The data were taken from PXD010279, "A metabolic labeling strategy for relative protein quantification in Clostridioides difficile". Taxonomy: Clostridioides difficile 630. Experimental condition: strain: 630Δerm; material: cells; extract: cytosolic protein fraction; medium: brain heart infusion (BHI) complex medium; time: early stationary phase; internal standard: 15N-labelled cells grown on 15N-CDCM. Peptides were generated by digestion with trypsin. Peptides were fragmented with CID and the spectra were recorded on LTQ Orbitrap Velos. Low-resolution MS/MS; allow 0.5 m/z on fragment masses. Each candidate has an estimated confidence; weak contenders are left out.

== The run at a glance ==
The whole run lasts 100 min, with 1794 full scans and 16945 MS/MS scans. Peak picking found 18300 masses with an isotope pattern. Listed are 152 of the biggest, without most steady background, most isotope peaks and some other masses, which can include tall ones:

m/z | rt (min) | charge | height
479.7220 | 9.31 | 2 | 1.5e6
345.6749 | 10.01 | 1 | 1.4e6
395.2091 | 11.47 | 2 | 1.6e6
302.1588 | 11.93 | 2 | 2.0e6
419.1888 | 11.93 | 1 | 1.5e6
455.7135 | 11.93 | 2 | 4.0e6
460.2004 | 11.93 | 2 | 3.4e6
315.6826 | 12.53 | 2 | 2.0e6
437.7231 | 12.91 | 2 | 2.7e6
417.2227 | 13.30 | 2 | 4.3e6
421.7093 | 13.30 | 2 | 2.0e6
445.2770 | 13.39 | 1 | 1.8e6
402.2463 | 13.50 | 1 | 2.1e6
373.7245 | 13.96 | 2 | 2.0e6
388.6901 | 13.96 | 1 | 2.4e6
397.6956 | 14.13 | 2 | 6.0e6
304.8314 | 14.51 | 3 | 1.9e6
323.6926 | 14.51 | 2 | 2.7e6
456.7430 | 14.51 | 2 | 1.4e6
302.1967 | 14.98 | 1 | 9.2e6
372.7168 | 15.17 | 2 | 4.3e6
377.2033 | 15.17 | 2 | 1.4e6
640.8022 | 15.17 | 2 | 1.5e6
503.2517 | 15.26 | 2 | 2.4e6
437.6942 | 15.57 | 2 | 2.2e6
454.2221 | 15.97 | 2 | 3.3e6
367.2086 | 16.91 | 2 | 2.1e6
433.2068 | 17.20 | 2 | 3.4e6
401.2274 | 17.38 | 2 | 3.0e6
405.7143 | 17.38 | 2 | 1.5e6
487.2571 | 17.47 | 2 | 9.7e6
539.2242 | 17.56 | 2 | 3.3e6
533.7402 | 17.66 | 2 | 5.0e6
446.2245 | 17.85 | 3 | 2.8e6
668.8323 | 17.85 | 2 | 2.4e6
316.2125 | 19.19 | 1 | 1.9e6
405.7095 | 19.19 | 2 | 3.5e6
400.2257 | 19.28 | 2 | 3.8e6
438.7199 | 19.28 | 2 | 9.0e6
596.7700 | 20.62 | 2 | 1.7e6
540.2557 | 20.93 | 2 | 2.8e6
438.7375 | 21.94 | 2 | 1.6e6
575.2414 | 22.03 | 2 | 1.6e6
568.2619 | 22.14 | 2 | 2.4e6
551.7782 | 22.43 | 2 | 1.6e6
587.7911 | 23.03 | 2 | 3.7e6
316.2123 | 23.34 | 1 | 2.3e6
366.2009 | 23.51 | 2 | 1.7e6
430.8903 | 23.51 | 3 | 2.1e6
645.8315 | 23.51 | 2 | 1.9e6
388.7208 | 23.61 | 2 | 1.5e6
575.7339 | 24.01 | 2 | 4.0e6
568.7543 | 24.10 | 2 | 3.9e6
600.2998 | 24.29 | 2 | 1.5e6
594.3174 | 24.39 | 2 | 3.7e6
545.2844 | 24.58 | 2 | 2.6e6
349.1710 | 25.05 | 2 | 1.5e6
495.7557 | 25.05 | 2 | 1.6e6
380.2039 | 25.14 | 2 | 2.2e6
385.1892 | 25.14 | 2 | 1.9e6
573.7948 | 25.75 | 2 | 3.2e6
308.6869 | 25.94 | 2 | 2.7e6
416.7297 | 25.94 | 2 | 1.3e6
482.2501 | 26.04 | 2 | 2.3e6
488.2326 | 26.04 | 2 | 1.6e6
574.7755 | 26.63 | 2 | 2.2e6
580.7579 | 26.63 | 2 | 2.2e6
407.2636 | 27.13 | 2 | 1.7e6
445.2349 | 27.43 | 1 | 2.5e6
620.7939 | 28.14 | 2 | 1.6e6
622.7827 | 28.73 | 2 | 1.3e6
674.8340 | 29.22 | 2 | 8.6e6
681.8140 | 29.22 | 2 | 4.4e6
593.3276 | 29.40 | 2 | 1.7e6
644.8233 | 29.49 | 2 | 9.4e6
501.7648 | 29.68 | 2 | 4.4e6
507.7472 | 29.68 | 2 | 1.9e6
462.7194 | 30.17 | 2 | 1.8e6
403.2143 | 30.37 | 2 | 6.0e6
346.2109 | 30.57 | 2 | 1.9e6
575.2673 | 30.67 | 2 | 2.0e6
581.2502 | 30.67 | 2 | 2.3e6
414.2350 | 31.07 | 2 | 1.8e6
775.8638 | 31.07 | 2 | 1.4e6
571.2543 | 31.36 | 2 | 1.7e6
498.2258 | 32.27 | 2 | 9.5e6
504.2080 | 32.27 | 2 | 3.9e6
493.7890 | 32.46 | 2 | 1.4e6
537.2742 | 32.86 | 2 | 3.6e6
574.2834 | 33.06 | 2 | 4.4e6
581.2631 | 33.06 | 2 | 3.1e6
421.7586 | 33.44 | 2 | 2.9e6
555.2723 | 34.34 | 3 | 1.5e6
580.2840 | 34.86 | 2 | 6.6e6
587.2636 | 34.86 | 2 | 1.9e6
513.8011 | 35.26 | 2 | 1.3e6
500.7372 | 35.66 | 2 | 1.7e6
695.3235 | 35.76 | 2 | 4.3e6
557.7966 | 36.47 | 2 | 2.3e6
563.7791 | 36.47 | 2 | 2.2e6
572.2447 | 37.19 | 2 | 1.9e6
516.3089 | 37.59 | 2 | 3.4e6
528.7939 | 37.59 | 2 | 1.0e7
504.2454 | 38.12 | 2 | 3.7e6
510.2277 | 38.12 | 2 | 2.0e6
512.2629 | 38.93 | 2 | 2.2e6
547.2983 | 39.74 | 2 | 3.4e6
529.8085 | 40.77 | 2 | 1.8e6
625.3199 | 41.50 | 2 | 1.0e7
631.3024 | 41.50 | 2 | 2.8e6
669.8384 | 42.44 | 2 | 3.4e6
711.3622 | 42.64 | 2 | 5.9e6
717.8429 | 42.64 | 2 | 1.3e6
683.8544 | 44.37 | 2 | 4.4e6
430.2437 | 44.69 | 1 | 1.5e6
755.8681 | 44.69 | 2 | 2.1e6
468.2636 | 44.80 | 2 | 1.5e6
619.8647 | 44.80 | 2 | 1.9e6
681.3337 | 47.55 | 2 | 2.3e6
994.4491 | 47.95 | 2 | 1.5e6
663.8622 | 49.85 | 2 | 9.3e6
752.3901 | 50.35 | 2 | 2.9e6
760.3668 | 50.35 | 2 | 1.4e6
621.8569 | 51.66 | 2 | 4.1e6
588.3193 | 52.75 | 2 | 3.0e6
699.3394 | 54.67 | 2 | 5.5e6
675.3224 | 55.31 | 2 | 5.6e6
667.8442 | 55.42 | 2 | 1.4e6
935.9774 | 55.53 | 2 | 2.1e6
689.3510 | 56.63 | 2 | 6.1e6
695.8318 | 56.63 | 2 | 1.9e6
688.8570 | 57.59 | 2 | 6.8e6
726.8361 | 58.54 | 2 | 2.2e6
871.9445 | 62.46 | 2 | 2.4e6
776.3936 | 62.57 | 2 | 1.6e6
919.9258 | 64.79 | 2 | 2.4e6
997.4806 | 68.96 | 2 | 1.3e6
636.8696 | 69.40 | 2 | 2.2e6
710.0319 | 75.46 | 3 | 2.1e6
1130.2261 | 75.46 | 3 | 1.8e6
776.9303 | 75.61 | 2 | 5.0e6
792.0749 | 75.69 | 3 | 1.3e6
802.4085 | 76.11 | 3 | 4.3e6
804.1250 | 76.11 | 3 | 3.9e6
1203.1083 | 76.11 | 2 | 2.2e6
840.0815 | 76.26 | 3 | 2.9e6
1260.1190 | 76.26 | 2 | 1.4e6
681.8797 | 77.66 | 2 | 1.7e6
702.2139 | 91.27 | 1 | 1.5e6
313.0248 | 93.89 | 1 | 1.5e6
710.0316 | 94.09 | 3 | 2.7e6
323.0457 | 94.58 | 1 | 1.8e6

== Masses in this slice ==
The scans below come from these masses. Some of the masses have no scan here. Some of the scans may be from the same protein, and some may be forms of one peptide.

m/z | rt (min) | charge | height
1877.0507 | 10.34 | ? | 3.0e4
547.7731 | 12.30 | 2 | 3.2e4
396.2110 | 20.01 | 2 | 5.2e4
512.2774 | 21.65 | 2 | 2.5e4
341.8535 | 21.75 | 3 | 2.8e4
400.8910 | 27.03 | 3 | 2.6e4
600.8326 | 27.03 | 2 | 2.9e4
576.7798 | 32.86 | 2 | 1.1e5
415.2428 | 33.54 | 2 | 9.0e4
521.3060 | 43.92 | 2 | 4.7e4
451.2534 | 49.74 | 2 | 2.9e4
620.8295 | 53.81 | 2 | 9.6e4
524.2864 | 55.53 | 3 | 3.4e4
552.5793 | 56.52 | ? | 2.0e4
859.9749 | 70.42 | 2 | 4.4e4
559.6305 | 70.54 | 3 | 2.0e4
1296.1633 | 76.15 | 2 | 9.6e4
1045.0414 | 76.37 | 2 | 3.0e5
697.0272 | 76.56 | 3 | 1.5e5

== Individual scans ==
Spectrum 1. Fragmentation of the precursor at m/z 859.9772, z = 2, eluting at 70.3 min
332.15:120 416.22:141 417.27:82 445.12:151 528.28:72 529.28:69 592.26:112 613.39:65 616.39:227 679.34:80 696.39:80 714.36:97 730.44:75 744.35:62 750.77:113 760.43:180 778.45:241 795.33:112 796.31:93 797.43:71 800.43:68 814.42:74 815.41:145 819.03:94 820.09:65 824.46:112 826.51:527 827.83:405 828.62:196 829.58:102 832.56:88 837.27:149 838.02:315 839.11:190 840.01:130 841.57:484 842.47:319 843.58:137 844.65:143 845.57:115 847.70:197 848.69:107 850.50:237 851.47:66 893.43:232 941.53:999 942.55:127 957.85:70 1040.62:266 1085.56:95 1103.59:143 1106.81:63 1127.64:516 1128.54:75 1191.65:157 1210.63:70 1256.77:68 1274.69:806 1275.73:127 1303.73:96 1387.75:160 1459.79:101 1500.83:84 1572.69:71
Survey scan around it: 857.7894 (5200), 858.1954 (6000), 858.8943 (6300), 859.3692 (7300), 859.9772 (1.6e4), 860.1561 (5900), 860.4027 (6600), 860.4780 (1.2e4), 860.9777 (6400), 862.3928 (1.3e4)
Best match: AM(ox)LIM(ox)SVDPISLGVLK
Match confidence: high
From: Multifunctional fusion protein (gcvTPA, Q186L1)
Fragment ions:
332.15 b3
416.22 y4
445.12 b4
592.26 b5
616.39 y6
679.34 b6
760.43 b7-H2O
778.45 b7
815.41 y15-H2O++
824.46 y15++
826.51 y8
893.43 b8
941.53 y9
942.55 y9 isotope
1040.62 y10
1085.56 b10-H2O
1103.59 b10
1127.64 y11
1128.54 y11 isotope
1256.77 y12-H2O
1274.69 y12
1275.73 y12 isotope
1303.73 b12
1387.75 y13
1459.79 b14
1500.83 y14
1572.69 b15

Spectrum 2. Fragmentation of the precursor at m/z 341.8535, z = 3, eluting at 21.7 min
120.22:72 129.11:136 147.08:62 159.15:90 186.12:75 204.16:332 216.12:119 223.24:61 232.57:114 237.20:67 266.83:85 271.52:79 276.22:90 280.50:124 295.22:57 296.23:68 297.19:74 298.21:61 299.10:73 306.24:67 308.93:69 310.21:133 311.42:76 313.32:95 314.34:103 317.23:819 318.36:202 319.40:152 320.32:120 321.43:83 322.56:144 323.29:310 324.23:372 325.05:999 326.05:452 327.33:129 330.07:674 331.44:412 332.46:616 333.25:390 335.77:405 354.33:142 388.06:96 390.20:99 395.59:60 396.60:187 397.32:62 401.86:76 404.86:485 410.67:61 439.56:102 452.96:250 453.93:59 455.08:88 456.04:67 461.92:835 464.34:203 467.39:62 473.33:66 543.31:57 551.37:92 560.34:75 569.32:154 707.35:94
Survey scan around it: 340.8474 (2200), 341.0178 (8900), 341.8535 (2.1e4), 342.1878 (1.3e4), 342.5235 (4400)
Best match: TNKESFIGK
Match confidence: high
From: Multifunctional fusion protein (gcvTPA, Q186L1)
Fragment ions:
120.22 immonium F
129.11 y1-H2O
147.08 y1
159.15 y3++
186.12 y2-H2O
204.16 y2
216.12 b2
232.57 y4++
237.20 b4++
276.22 y5++
317.23 y3
335.77 prec-H2O+++
354.33 b6++
404.86 y7++
410.67 b7++
439.56 b8++
452.96 y8-H2O++
461.92 y8++
464.34 y4
473.33 b4
551.37 y5
560.34 b5
707.35 b6

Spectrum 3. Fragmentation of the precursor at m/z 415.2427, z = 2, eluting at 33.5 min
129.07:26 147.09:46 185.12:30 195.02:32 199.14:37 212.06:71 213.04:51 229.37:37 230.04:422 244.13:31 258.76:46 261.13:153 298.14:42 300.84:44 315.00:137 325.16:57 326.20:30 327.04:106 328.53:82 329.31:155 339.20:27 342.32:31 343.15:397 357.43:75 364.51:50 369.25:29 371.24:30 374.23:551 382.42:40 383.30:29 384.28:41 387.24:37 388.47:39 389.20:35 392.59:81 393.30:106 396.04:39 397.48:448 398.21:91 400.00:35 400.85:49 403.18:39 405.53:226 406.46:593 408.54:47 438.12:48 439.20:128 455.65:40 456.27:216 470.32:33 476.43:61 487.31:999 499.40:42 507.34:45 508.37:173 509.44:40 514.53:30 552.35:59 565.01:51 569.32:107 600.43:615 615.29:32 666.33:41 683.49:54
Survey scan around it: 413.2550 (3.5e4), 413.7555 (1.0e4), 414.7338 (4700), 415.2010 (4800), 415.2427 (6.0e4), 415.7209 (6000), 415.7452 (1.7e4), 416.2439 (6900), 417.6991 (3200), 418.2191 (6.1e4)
Best match: DNIILNK
Match confidence: high
From: Multifunctional fusion protein (gcvTPA, Q186L1)
Fragment ions:
129.07 y1-H2O
147.09 y1
212.06 b2-H2O
230.04 b2
261.13 y2
325.16 b3-H2O
343.15 b3
374.23 y3
406.46 prec-H2O++
439.20 b4-NH3
456.27 b4
470.32 y4-NH3
487.31 y4
552.35 b5-NH3
569.32 b5
600.43 y5
666.33 b6-NH3
683.49 b6

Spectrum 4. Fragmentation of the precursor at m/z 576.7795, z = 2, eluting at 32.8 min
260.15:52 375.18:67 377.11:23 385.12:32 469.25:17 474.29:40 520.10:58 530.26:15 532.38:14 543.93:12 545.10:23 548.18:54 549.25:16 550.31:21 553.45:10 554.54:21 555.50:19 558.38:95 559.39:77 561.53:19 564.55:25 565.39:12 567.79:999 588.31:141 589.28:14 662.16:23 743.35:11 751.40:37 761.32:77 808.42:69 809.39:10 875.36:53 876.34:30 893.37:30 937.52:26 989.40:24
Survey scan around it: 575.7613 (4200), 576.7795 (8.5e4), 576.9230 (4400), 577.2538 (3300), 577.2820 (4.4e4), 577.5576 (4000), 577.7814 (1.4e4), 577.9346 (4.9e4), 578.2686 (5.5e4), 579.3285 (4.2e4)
Best match: QSEGYNVDIK
Match confidence: high
From: Multifunctional fusion protein (gcvTPA, Q186L1)
Fragment ions:
260.15 y2
375.18 y3
385.12 b4-NH3
474.29 y4
548.18 b5-NH3
549.25 b5-NH3 isotope
567.79 prec-H2O++
588.31 y5
589.28 y5 isotope
662.16 b6-NH3
751.40 y6
761.32 b7-NH3
808.42 y7
809.39 y7 isotope
875.36 b8-H2O
893.37 b8
937.52 y8
989.40 b9-NH3

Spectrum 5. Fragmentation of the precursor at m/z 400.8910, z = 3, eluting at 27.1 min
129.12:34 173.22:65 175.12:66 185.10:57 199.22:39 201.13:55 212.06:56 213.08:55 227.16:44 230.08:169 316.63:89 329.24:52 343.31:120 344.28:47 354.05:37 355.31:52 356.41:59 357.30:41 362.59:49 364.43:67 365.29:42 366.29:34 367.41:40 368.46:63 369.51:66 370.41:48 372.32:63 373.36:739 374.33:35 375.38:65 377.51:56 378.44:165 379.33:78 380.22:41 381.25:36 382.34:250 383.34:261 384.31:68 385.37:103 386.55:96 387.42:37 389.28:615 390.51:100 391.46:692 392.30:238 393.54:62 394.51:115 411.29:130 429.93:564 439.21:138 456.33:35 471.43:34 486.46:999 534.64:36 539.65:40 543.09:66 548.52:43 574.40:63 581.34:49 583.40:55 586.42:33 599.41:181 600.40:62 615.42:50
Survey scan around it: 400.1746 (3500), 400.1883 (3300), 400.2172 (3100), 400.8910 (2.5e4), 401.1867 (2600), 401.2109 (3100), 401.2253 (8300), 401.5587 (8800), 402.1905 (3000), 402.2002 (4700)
Compared with scan 3, this peptide measures about 371.18 Da heavier. The peaks in common include scan 3's b2, b3 and b4.
Best match: DNIILNKENK
Match confidence: high
From: Multifunctional fusion protein (gcvTPA, Q186L1)
Fragment ions:
230.08 b2
316.63 y5++
343.31 b3
373.36 y6++
429.93 y7++
439.21 b4-NH3
456.33 b4
486.46 y8++

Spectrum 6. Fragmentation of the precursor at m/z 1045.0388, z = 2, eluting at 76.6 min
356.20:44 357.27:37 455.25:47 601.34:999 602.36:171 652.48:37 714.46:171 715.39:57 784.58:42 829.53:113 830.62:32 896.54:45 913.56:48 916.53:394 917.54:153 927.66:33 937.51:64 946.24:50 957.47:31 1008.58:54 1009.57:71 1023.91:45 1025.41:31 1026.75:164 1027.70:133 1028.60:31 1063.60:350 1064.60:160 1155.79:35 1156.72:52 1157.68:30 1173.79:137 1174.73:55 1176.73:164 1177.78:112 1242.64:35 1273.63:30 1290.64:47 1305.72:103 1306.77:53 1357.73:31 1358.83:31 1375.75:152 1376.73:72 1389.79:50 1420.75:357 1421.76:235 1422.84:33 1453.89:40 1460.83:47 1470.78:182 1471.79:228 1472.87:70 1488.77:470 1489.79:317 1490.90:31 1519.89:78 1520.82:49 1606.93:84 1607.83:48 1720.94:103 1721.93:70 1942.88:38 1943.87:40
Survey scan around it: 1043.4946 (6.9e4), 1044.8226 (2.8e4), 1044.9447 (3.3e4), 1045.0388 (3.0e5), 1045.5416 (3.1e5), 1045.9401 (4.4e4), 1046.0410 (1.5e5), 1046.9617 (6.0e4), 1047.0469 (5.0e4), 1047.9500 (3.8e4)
Best match: VVGLNSVDELFSDIPEEVK
Match confidence: high
From: Multifunctional fusion protein (gcvTPA, Q186L1)
Fragment ions:
601.34 y5
602.36 y5 isotope
652.48 b7-NH3
714.46 y6
715.39 y6 isotope
784.58 b8
829.53 y7
830.62 y7 isotope
896.54 b9-NH3
913.56 b9
916.53 y8
946.24 y17++
1008.58 b10-H2O
1009.57 b10-NH3
1026.75 b10
1027.70 b10 isotope
1063.60 y9
1064.60 y9 isotope
1155.79 b11-H2O
1156.72 b11-NH3
1157.68 b11-NH3 isotope
1173.79 b11
1174.73 b11 isotope
1176.73 y10
1177.78 y10 isotope
1242.64 b12-H2O
1305.72 y11
1306.77 y11 isotope
1357.73 b13-H2O
1375.75 b13
1376.73 b13 isotope
1420.75 y12
1421.76 y12 isotope
1460.83 a14
1470.78 b14-H2O
1471.79 b14-NH3
1472.87 b14-NH3 isotope
1488.77 b14
1489.79 b14 isotope
1519.89 y13
1520.82 y13 isotope
1606.93 y14
1607.83 y14 isotope
1720.94 y15
1721.93 y15 isotope

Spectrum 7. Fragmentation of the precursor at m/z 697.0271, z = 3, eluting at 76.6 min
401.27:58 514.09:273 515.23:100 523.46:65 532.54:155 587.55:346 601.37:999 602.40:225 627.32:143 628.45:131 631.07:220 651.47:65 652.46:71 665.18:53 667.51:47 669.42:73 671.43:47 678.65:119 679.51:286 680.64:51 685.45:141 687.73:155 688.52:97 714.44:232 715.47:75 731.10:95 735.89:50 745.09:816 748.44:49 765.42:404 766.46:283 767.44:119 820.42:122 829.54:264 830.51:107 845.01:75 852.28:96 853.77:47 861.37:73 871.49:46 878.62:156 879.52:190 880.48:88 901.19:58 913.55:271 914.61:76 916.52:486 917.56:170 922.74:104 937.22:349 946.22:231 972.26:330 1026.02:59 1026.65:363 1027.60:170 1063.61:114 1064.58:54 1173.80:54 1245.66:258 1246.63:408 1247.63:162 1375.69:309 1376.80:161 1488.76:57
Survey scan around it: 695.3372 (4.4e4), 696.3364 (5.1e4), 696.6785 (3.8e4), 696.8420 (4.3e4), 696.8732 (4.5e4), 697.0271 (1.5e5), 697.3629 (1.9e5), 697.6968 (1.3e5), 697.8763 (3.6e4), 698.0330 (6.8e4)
The same neutral mass as scan 6, in a different charge state and at about the same time. Shared peaks include that scan's b13, b14, y5, y6, y7, y8, y9 and y17++.
Best match: VVGLNSVDELFSDIPEEVK
Match confidence: high
From: Multifunctional fusion protein (gcvTPA, Q186L1)
Fragment ions:
514.09 b10++
523.46 y9-H2O++
532.54 y9++
587.55 b11++
601.37 y5
602.40 y5 isotope
631.07 b12++
651.47 b7-H2O
652.46 b7-NH3
669.42 b7
679.51 b13-H2O++
714.44 y6
715.47 y6 isotope
735.89 b14-H2O++
745.09 b14++
829.54 y7
830.51 y7 isotope
913.55 b9
914.61 b9 isotope
916.52 y8
922.74 b17++
937.22 y17-H2O++
946.22 y17++
972.26 b18++
1026.65 b10
1027.60 b10 isotope
1063.61 y9
1064.58 y9 isotope
1173.80 b11
1375.69 b13
1376.80 b13 isotope
1488.76 b14

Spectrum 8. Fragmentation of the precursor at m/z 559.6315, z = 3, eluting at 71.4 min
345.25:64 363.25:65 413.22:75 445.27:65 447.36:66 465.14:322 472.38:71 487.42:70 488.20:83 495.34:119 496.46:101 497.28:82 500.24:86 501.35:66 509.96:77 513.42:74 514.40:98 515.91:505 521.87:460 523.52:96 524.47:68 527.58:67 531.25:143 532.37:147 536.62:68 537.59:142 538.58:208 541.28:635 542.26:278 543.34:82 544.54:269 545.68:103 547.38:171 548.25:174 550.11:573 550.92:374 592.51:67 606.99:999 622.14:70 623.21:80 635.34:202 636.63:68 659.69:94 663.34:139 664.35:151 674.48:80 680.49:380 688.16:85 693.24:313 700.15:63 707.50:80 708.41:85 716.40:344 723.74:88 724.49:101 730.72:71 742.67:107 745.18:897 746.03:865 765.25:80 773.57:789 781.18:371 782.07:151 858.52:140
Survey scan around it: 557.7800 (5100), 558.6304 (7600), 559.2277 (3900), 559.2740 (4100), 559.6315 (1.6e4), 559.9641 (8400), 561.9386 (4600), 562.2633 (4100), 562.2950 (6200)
Best match: SKEEIDKLVGIM(ox)EGL
Match confidence: high
From: Multifunctional fusion protein (gcvTPA, Q186L1)
Fragment ions:
345.25 b3
465.14 y4
472.38 b8++
488.20 y9++
521.87 b9++
550.11 b10++
606.99 b11++
635.34 y6
680.49 b12++
745.18 b13++
773.57 b14++

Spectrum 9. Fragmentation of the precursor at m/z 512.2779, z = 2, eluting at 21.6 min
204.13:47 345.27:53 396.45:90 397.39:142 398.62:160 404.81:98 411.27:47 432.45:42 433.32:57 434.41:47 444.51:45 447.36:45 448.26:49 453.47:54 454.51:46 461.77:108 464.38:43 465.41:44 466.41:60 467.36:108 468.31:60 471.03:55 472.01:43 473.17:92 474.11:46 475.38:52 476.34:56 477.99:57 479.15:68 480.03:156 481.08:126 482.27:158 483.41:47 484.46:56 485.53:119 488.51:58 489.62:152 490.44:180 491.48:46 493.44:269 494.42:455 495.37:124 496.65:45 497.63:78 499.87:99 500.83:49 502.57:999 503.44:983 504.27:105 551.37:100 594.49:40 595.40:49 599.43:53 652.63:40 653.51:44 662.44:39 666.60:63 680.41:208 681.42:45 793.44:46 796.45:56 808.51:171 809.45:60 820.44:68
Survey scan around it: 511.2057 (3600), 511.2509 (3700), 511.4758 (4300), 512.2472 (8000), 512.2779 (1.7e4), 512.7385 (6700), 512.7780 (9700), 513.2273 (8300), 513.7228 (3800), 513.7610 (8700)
Same neutral mass as scan 2, at another charge and at about the same time. The peaks in common include that scan's b4, y2, y4, y5, y7++ and y8++.
Best match: TNKESFIGK
Match confidence: high
From: Multifunctional fusion protein (gcvTPA, Q186L1)
Fragment ions:
204.13 y2
404.81 y7++
447.36 y4-NH3
461.77 y8++
464.38 y4
473.17 b4
551.37 y5
662.44 y6-H2O
680.41 y6
681.42 y6 isotope
808.51 y7
809.45 y7 isotope
820.44 b7

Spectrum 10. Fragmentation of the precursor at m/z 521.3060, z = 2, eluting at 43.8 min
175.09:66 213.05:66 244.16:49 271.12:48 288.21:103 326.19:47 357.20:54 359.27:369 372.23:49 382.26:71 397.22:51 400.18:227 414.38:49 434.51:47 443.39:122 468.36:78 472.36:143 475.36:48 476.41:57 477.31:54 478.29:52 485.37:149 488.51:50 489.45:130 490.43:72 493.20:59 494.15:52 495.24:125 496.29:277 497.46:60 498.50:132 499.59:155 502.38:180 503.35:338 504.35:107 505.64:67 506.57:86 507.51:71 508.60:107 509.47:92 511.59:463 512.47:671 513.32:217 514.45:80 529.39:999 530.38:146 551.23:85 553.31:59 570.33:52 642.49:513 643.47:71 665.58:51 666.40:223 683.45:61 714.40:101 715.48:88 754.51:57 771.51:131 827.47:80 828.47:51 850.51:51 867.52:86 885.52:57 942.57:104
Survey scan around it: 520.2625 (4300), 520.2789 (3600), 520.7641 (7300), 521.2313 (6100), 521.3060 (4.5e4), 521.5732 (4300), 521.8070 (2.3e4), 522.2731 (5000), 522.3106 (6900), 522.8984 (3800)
Best match: VGNEIGIAIR
Match confidence: high
From: Multifunctional fusion protein (gcvTPA, Q186L1)
Fragment ions:
175.09 y1
288.21 y2
359.27 y3
372.23 a4
382.26 b4-H2O
400.18 b4
443.39 y8++
472.36 y4
495.24 b5-H2O
496.29 b5-NH3
497.46 b5-NH3 isotope
512.47 prec-H2O++
529.39 y5
530.38 y5 isotope
553.31 b6-NH3
570.33 b6
642.49 y6
643.47 y6 isotope
666.40 b7-NH3
683.45 b7
771.51 y7
850.51 b9-NH3
867.52 b9
885.52 y8
942.57 y9

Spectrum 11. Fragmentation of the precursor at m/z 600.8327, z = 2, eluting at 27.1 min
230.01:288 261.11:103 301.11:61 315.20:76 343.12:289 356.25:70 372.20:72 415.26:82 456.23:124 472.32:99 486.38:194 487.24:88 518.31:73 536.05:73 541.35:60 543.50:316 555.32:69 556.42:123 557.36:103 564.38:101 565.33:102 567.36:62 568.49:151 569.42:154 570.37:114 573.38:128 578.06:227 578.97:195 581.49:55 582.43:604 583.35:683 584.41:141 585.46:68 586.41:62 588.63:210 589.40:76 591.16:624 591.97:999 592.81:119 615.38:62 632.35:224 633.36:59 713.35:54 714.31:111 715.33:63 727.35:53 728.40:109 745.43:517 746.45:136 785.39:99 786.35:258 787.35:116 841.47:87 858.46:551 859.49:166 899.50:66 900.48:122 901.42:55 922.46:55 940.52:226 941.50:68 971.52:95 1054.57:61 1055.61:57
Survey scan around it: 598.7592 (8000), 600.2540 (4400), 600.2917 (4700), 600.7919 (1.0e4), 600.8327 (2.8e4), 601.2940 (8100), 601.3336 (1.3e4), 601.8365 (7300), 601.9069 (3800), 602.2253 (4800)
Same neutral mass as scan 5, in a different charge state and at about the same time. Recurring here: that scan's b2, b3, b4 and y8++.
Best match: DNIILNKENK
Match confidence: high
From: Multifunctional fusion protein (gcvTPA, Q186L1)
Fragment ions:
230.01 b2
261.11 y2
315.20 a3
343.12 b3
372.20 y3-H2O
456.23 b4
486.38 y8++
518.31 y4
541.35 a5
543.50 y9++
569.42 b5
591.97 prec-H2O++
615.38 y5-NH3
632.35 y5
633.36 y5 isotope
727.35 y6-H2O
728.40 y6-NH3
745.43 y6
746.45 y6 isotope
841.47 y7-NH3
858.46 y7
859.49 y7 isotope
922.46 b8-H2O
940.52 b8
941.50 b8 isotope
971.52 y8
1054.57 b9

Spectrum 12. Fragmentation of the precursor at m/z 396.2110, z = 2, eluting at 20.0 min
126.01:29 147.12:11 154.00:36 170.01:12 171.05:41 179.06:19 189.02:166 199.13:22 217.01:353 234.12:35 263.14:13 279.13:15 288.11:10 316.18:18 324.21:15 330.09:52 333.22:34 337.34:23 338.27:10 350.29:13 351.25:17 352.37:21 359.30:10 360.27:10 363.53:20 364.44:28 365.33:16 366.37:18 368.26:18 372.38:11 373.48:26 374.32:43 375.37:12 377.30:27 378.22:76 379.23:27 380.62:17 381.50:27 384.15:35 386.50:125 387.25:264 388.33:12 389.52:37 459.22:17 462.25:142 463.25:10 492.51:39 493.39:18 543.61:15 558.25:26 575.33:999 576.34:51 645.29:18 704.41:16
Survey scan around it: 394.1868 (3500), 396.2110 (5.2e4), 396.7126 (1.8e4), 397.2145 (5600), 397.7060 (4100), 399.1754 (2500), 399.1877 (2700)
Best match: SELEVSK
Match confidence: high
From: Multifunctional fusion protein (gcvTPA, Q186L1)
Fragment ions:
189.02 a2
199.13 b2-H2O
217.01 b2
234.12 y2
330.09 b3
333.22 y3
387.25 prec-H2O++
462.25 y4
463.25 y4 isotope
575.33 y5
576.34 y5 isotope

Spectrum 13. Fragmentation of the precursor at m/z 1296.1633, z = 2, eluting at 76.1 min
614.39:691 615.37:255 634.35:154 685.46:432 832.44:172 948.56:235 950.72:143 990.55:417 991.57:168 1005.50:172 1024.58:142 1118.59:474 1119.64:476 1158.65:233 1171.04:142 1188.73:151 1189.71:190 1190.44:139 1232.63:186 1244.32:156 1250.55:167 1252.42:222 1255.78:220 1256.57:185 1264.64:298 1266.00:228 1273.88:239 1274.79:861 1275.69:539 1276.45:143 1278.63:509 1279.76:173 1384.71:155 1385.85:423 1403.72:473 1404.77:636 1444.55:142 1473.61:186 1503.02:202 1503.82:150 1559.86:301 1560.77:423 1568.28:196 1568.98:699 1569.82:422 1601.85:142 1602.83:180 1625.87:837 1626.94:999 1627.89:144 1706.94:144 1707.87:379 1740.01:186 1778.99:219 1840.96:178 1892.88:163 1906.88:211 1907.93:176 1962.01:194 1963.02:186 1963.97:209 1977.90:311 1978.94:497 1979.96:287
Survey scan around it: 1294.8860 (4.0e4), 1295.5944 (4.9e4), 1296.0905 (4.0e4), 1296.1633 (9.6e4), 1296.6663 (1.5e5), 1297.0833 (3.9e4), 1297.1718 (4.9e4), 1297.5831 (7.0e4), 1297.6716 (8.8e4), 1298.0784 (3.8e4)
Best match: AEDSLIANAFGVEGVQGTFAPGVVSR
Match confidence: fairly high
From: inorganic diphosphatase (ppaC, Q18D73)
Fragment ions:
614.39 y6
615.37 y6 isotope
685.46 y7
832.44 y8
990.55 y10
991.57 y10 isotope
1118.59 y11
1188.73 b12
1274.79 y13
1275.69 y13 isotope
1403.72 y14
1473.61 b15
1559.86 y16
1601.85 b16
1706.94 y17
1906.88 b19
1907.93 b19 isotope
1963.02 y20
1963.97 y20 isotope
1977.90 b20

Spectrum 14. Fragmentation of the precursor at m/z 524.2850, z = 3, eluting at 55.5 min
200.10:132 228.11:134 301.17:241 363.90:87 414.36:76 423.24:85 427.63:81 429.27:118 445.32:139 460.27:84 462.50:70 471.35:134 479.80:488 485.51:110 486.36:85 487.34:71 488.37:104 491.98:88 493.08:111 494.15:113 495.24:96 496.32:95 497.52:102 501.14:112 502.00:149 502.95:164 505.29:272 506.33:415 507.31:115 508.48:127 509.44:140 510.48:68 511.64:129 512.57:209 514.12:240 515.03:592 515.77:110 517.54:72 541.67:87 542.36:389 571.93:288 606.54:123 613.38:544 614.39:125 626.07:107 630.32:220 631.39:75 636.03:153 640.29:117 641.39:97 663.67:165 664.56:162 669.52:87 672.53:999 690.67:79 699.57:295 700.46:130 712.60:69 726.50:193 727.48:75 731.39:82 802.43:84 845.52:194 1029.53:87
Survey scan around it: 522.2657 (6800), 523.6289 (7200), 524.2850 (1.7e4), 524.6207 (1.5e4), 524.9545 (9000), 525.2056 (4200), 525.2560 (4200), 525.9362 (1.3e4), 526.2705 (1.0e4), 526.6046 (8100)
Best match: NISSEVSQLAIQGPK
Match confidence: high
From: Multifunctional fusion protein (gcvTPA, Q186L1)
Fragment ions:
200.10 a2
228.11 b2
301.17 y3
363.90 y7++
414.36 b8-H2O++
423.24 b8++
429.27 y4
462.50 y9-H2O++
479.80 b9++
506.33 b10-H2O++
515.03 b10++
542.36 y5
571.93 b11++
613.38 y6
614.39 y6 isotope
630.32 b6
631.39 b6 isotope
636.03 b12++
672.53 y13++
726.50 y7
727.48 y7 isotope
845.52 b8
1029.53 b10

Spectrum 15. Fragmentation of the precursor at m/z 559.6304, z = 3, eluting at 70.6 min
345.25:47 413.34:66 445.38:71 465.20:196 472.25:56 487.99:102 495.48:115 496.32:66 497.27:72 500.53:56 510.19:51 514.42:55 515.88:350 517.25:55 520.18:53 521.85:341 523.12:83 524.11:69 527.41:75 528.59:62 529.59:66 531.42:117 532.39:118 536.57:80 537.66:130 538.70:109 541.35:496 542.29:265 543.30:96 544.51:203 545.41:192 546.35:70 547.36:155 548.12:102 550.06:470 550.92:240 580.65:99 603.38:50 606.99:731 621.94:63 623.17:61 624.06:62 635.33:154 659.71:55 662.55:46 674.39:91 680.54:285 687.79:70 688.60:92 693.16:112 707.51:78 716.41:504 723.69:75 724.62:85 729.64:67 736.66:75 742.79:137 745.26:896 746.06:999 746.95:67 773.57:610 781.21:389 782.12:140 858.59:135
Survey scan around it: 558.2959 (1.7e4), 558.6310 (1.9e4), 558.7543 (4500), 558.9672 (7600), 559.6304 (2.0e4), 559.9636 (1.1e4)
Same precursor as scan 8. Shared peaks include scan 8's b9++, b10++, b11++, b12++, b13++, b14++, y4 and y6.
Best match: SKEEIDKLVGIM(ox)EGL
Match confidence: high
From: Multifunctional fusion protein (gcvTPA, Q186L1)
Fragment ions:
345.25 b3
465.20 y4
472.25 b8++
521.85 b9++
541.35 b10-H2O++
550.06 b10++
606.99 b11++
635.33 y6
680.54 b12++
745.26 b13++
773.57 b14++

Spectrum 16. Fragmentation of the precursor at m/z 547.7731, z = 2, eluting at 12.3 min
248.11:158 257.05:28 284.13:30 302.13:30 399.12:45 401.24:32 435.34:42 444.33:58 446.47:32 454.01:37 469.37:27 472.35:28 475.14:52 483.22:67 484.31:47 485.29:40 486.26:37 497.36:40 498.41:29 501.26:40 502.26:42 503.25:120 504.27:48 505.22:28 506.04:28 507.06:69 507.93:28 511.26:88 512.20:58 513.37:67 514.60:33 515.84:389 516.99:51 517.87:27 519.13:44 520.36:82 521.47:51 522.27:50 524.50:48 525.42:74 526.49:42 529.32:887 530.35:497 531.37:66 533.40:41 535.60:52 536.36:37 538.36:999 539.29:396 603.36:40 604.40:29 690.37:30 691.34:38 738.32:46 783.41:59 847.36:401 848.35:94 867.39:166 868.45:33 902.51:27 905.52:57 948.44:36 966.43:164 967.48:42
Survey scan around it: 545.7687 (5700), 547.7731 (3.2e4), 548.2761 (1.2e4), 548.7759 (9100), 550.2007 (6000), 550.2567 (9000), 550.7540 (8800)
Best match: KVEEVM(ox)DTK
Match confidence: high
From: Transcriptional regulator, sigma-54-dependent (prdR, Q17ZY8)
Fragment ions:
248.11 y2
538.36 prec-H2O++
738.32 y6
847.36 b7
848.35 b7 isotope
867.39 y7
868.45 y7 isotope
966.43 y8
967.48 y8 isotope

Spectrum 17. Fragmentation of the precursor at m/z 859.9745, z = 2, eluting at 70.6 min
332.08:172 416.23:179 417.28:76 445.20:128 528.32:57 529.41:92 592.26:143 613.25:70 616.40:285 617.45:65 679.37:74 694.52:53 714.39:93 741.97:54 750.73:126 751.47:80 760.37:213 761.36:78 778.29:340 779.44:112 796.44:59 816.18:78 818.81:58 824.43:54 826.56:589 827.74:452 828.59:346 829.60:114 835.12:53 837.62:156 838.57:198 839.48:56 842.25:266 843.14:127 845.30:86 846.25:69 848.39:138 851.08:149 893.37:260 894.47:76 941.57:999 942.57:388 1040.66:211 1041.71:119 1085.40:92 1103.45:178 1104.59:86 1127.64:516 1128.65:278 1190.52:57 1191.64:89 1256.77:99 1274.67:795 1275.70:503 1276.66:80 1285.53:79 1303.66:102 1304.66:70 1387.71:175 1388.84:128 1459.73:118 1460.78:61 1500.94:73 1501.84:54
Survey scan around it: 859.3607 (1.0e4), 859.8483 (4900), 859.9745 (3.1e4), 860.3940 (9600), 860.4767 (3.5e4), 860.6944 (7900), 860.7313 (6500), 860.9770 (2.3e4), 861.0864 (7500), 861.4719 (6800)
The same precursor as scan 1 and at about the same time. Recurring here: scan 1's y8, y9, y10, y11, y12, y13, y14 and y15++.
Best match: AM(ox)LIM(ox)SVDPISLGVLK
Match confidence: high
From: Multifunctional fusion protein (gcvTPA, Q186L1)
Fragment ions:
332.08 b3
416.23 y4
445.20 b4
529.41 y5
592.26 b5
616.40 y6
617.45 y6 isotope
679.37 b6
694.52 y13++
741.97 y14-H2O++
760.37 b7-H2O
778.29 b7
779.44 b7 isotope
824.43 y15++
826.56 y8
851.08 prec-H2O++
893.37 b8
894.47 b8 isotope
941.57 y9
942.57 y9 isotope
1040.66 y10
1041.71 y10 isotope
1085.40 b10-H2O
1103.45 b10
1104.59 b10 isotope
1127.64 y11
1128.65 y11 isotope
1190.52 b11
1274.67 y12
1275.70 y12 isotope
1285.53 b12-H2O
1303.66 b12
1304.66 b12 isotope
1387.71 y13
1388.84 y13 isotope
1459.73 b14
1460.78 b14 isotope
1500.94 y14
1501.84 y14 isotope

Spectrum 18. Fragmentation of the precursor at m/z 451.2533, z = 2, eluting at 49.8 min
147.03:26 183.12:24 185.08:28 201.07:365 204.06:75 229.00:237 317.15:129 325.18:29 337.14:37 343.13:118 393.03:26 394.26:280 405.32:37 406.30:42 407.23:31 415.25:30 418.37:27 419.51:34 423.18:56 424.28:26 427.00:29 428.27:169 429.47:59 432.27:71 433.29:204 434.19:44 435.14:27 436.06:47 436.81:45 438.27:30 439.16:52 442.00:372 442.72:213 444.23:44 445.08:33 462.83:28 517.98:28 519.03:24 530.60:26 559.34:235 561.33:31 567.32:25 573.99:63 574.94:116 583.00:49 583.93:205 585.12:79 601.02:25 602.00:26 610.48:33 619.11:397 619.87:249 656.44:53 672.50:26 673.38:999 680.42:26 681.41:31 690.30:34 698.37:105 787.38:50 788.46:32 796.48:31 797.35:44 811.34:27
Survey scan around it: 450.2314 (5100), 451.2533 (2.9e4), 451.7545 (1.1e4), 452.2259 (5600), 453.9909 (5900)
Best match: DLNLEIGK
Match confidence: high
From: Multifunctional fusion protein (gcvTPA, Q186L1)
Fragment ions:
147.03 y1
201.07 a2
204.06 y2
229.00 b2
317.15 y3
325.18 b3-H2O
343.13 b3
428.27 y4-H2O or a4
438.27 b4-H2O
439.16 b4-NH3
442.00 prec-H2O++
559.34 y5
567.32 b5-H2O
673.38 y6
698.37 b6

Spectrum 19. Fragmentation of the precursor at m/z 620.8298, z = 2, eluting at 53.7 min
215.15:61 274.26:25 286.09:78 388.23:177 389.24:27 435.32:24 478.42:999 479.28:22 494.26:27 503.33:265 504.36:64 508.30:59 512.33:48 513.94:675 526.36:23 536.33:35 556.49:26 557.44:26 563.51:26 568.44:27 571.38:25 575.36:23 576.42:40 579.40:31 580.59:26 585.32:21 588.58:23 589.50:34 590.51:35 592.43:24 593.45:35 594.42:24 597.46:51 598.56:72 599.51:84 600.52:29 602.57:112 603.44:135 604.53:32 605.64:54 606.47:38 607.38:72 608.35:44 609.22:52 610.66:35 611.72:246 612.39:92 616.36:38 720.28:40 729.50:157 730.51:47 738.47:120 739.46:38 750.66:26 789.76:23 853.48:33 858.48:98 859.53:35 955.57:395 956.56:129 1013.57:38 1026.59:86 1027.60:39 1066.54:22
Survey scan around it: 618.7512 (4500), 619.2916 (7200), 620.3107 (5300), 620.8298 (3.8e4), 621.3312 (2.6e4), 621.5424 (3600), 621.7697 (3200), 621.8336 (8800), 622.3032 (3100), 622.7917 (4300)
Best match: VDAPEILDNVR
Match confidence: high
From: inorganic diphosphatase (ppaC, Q18D73)
Fragment ions:
215.15 b2
274.26 y2
286.09 b3
388.23 y3
389.24 y3 isotope
478.42 y8++
494.26 b5-H2O
503.33 y4
504.36 y4 isotope
512.33 b5
513.94 y9++
571.38 y10++
607.38 b6-H2O
611.72 prec-H2O++
616.36 y5
729.50 y6
730.51 y6 isotope
738.47 b7
739.46 b7 isotope
853.48 b8
858.48 y7
859.53 y7 isotope
955.57 y8
956.56 y8 isotope
1026.59 y9
1027.60 y9 isotope
1066.54 b10

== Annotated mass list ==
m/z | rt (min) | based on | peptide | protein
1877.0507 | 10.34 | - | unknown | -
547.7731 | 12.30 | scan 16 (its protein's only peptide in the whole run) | KVEEVM(ox)DTK | prdR (rests on one peptide)
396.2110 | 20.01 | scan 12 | SELEVSK | gcvTPA
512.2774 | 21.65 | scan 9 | TNKESFIGK | gcvTPA
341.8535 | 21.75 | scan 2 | TNKESFIGK | gcvTPA
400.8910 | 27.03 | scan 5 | DNIILNKENK | gcvTPA
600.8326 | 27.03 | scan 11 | DNIILNKENK | gcvTPA
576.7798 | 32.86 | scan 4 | QSEGYNVDIK | gcvTPA
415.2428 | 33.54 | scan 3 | DNIILNK | gcvTPA
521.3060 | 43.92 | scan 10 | VGNEIGIAIR | gcvTPA
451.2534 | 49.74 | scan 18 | DLNLEIGK | gcvTPA
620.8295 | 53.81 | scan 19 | VDAPEILDNVR | ppaC
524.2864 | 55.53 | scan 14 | NISSEVSQLAIQGPK | gcvTPA
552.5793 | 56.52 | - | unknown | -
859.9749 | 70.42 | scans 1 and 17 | AM(ox)LIM(ox)SVDPISLGVLK | gcvTPA
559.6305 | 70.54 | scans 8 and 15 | SKEEIDKLVGIM(ox)EGL | gcvTPA
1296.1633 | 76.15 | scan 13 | AEDSLIANAFGVEGVQGTFAPGVVSR | ppaC
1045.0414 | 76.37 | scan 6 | VVGLNSVDELFSDIPEEVK | gcvTPA
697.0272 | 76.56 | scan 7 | VVGLNSVDELFSDIPEEVK | gcvTPA

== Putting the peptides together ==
- Scans 1, 2, 3, 4, 5, 6, 7, 8, 9, 10, 11, 12, 14, 15, 17 and 18: 11 peptides of Multifunctional fusion protein (gcvTPA, Q186L1). These scans cover residues 129-153, 263-271, 338-347, 368-377, 394-412, 416-430, 612-627 and 810-824 of its 824 residues.
- Scans 13 and 19: 2 peptides of inorganic diphosphatase (ppaC, Q18D73). These scans cover residues 54-64 and 491-516 of its 532 residues.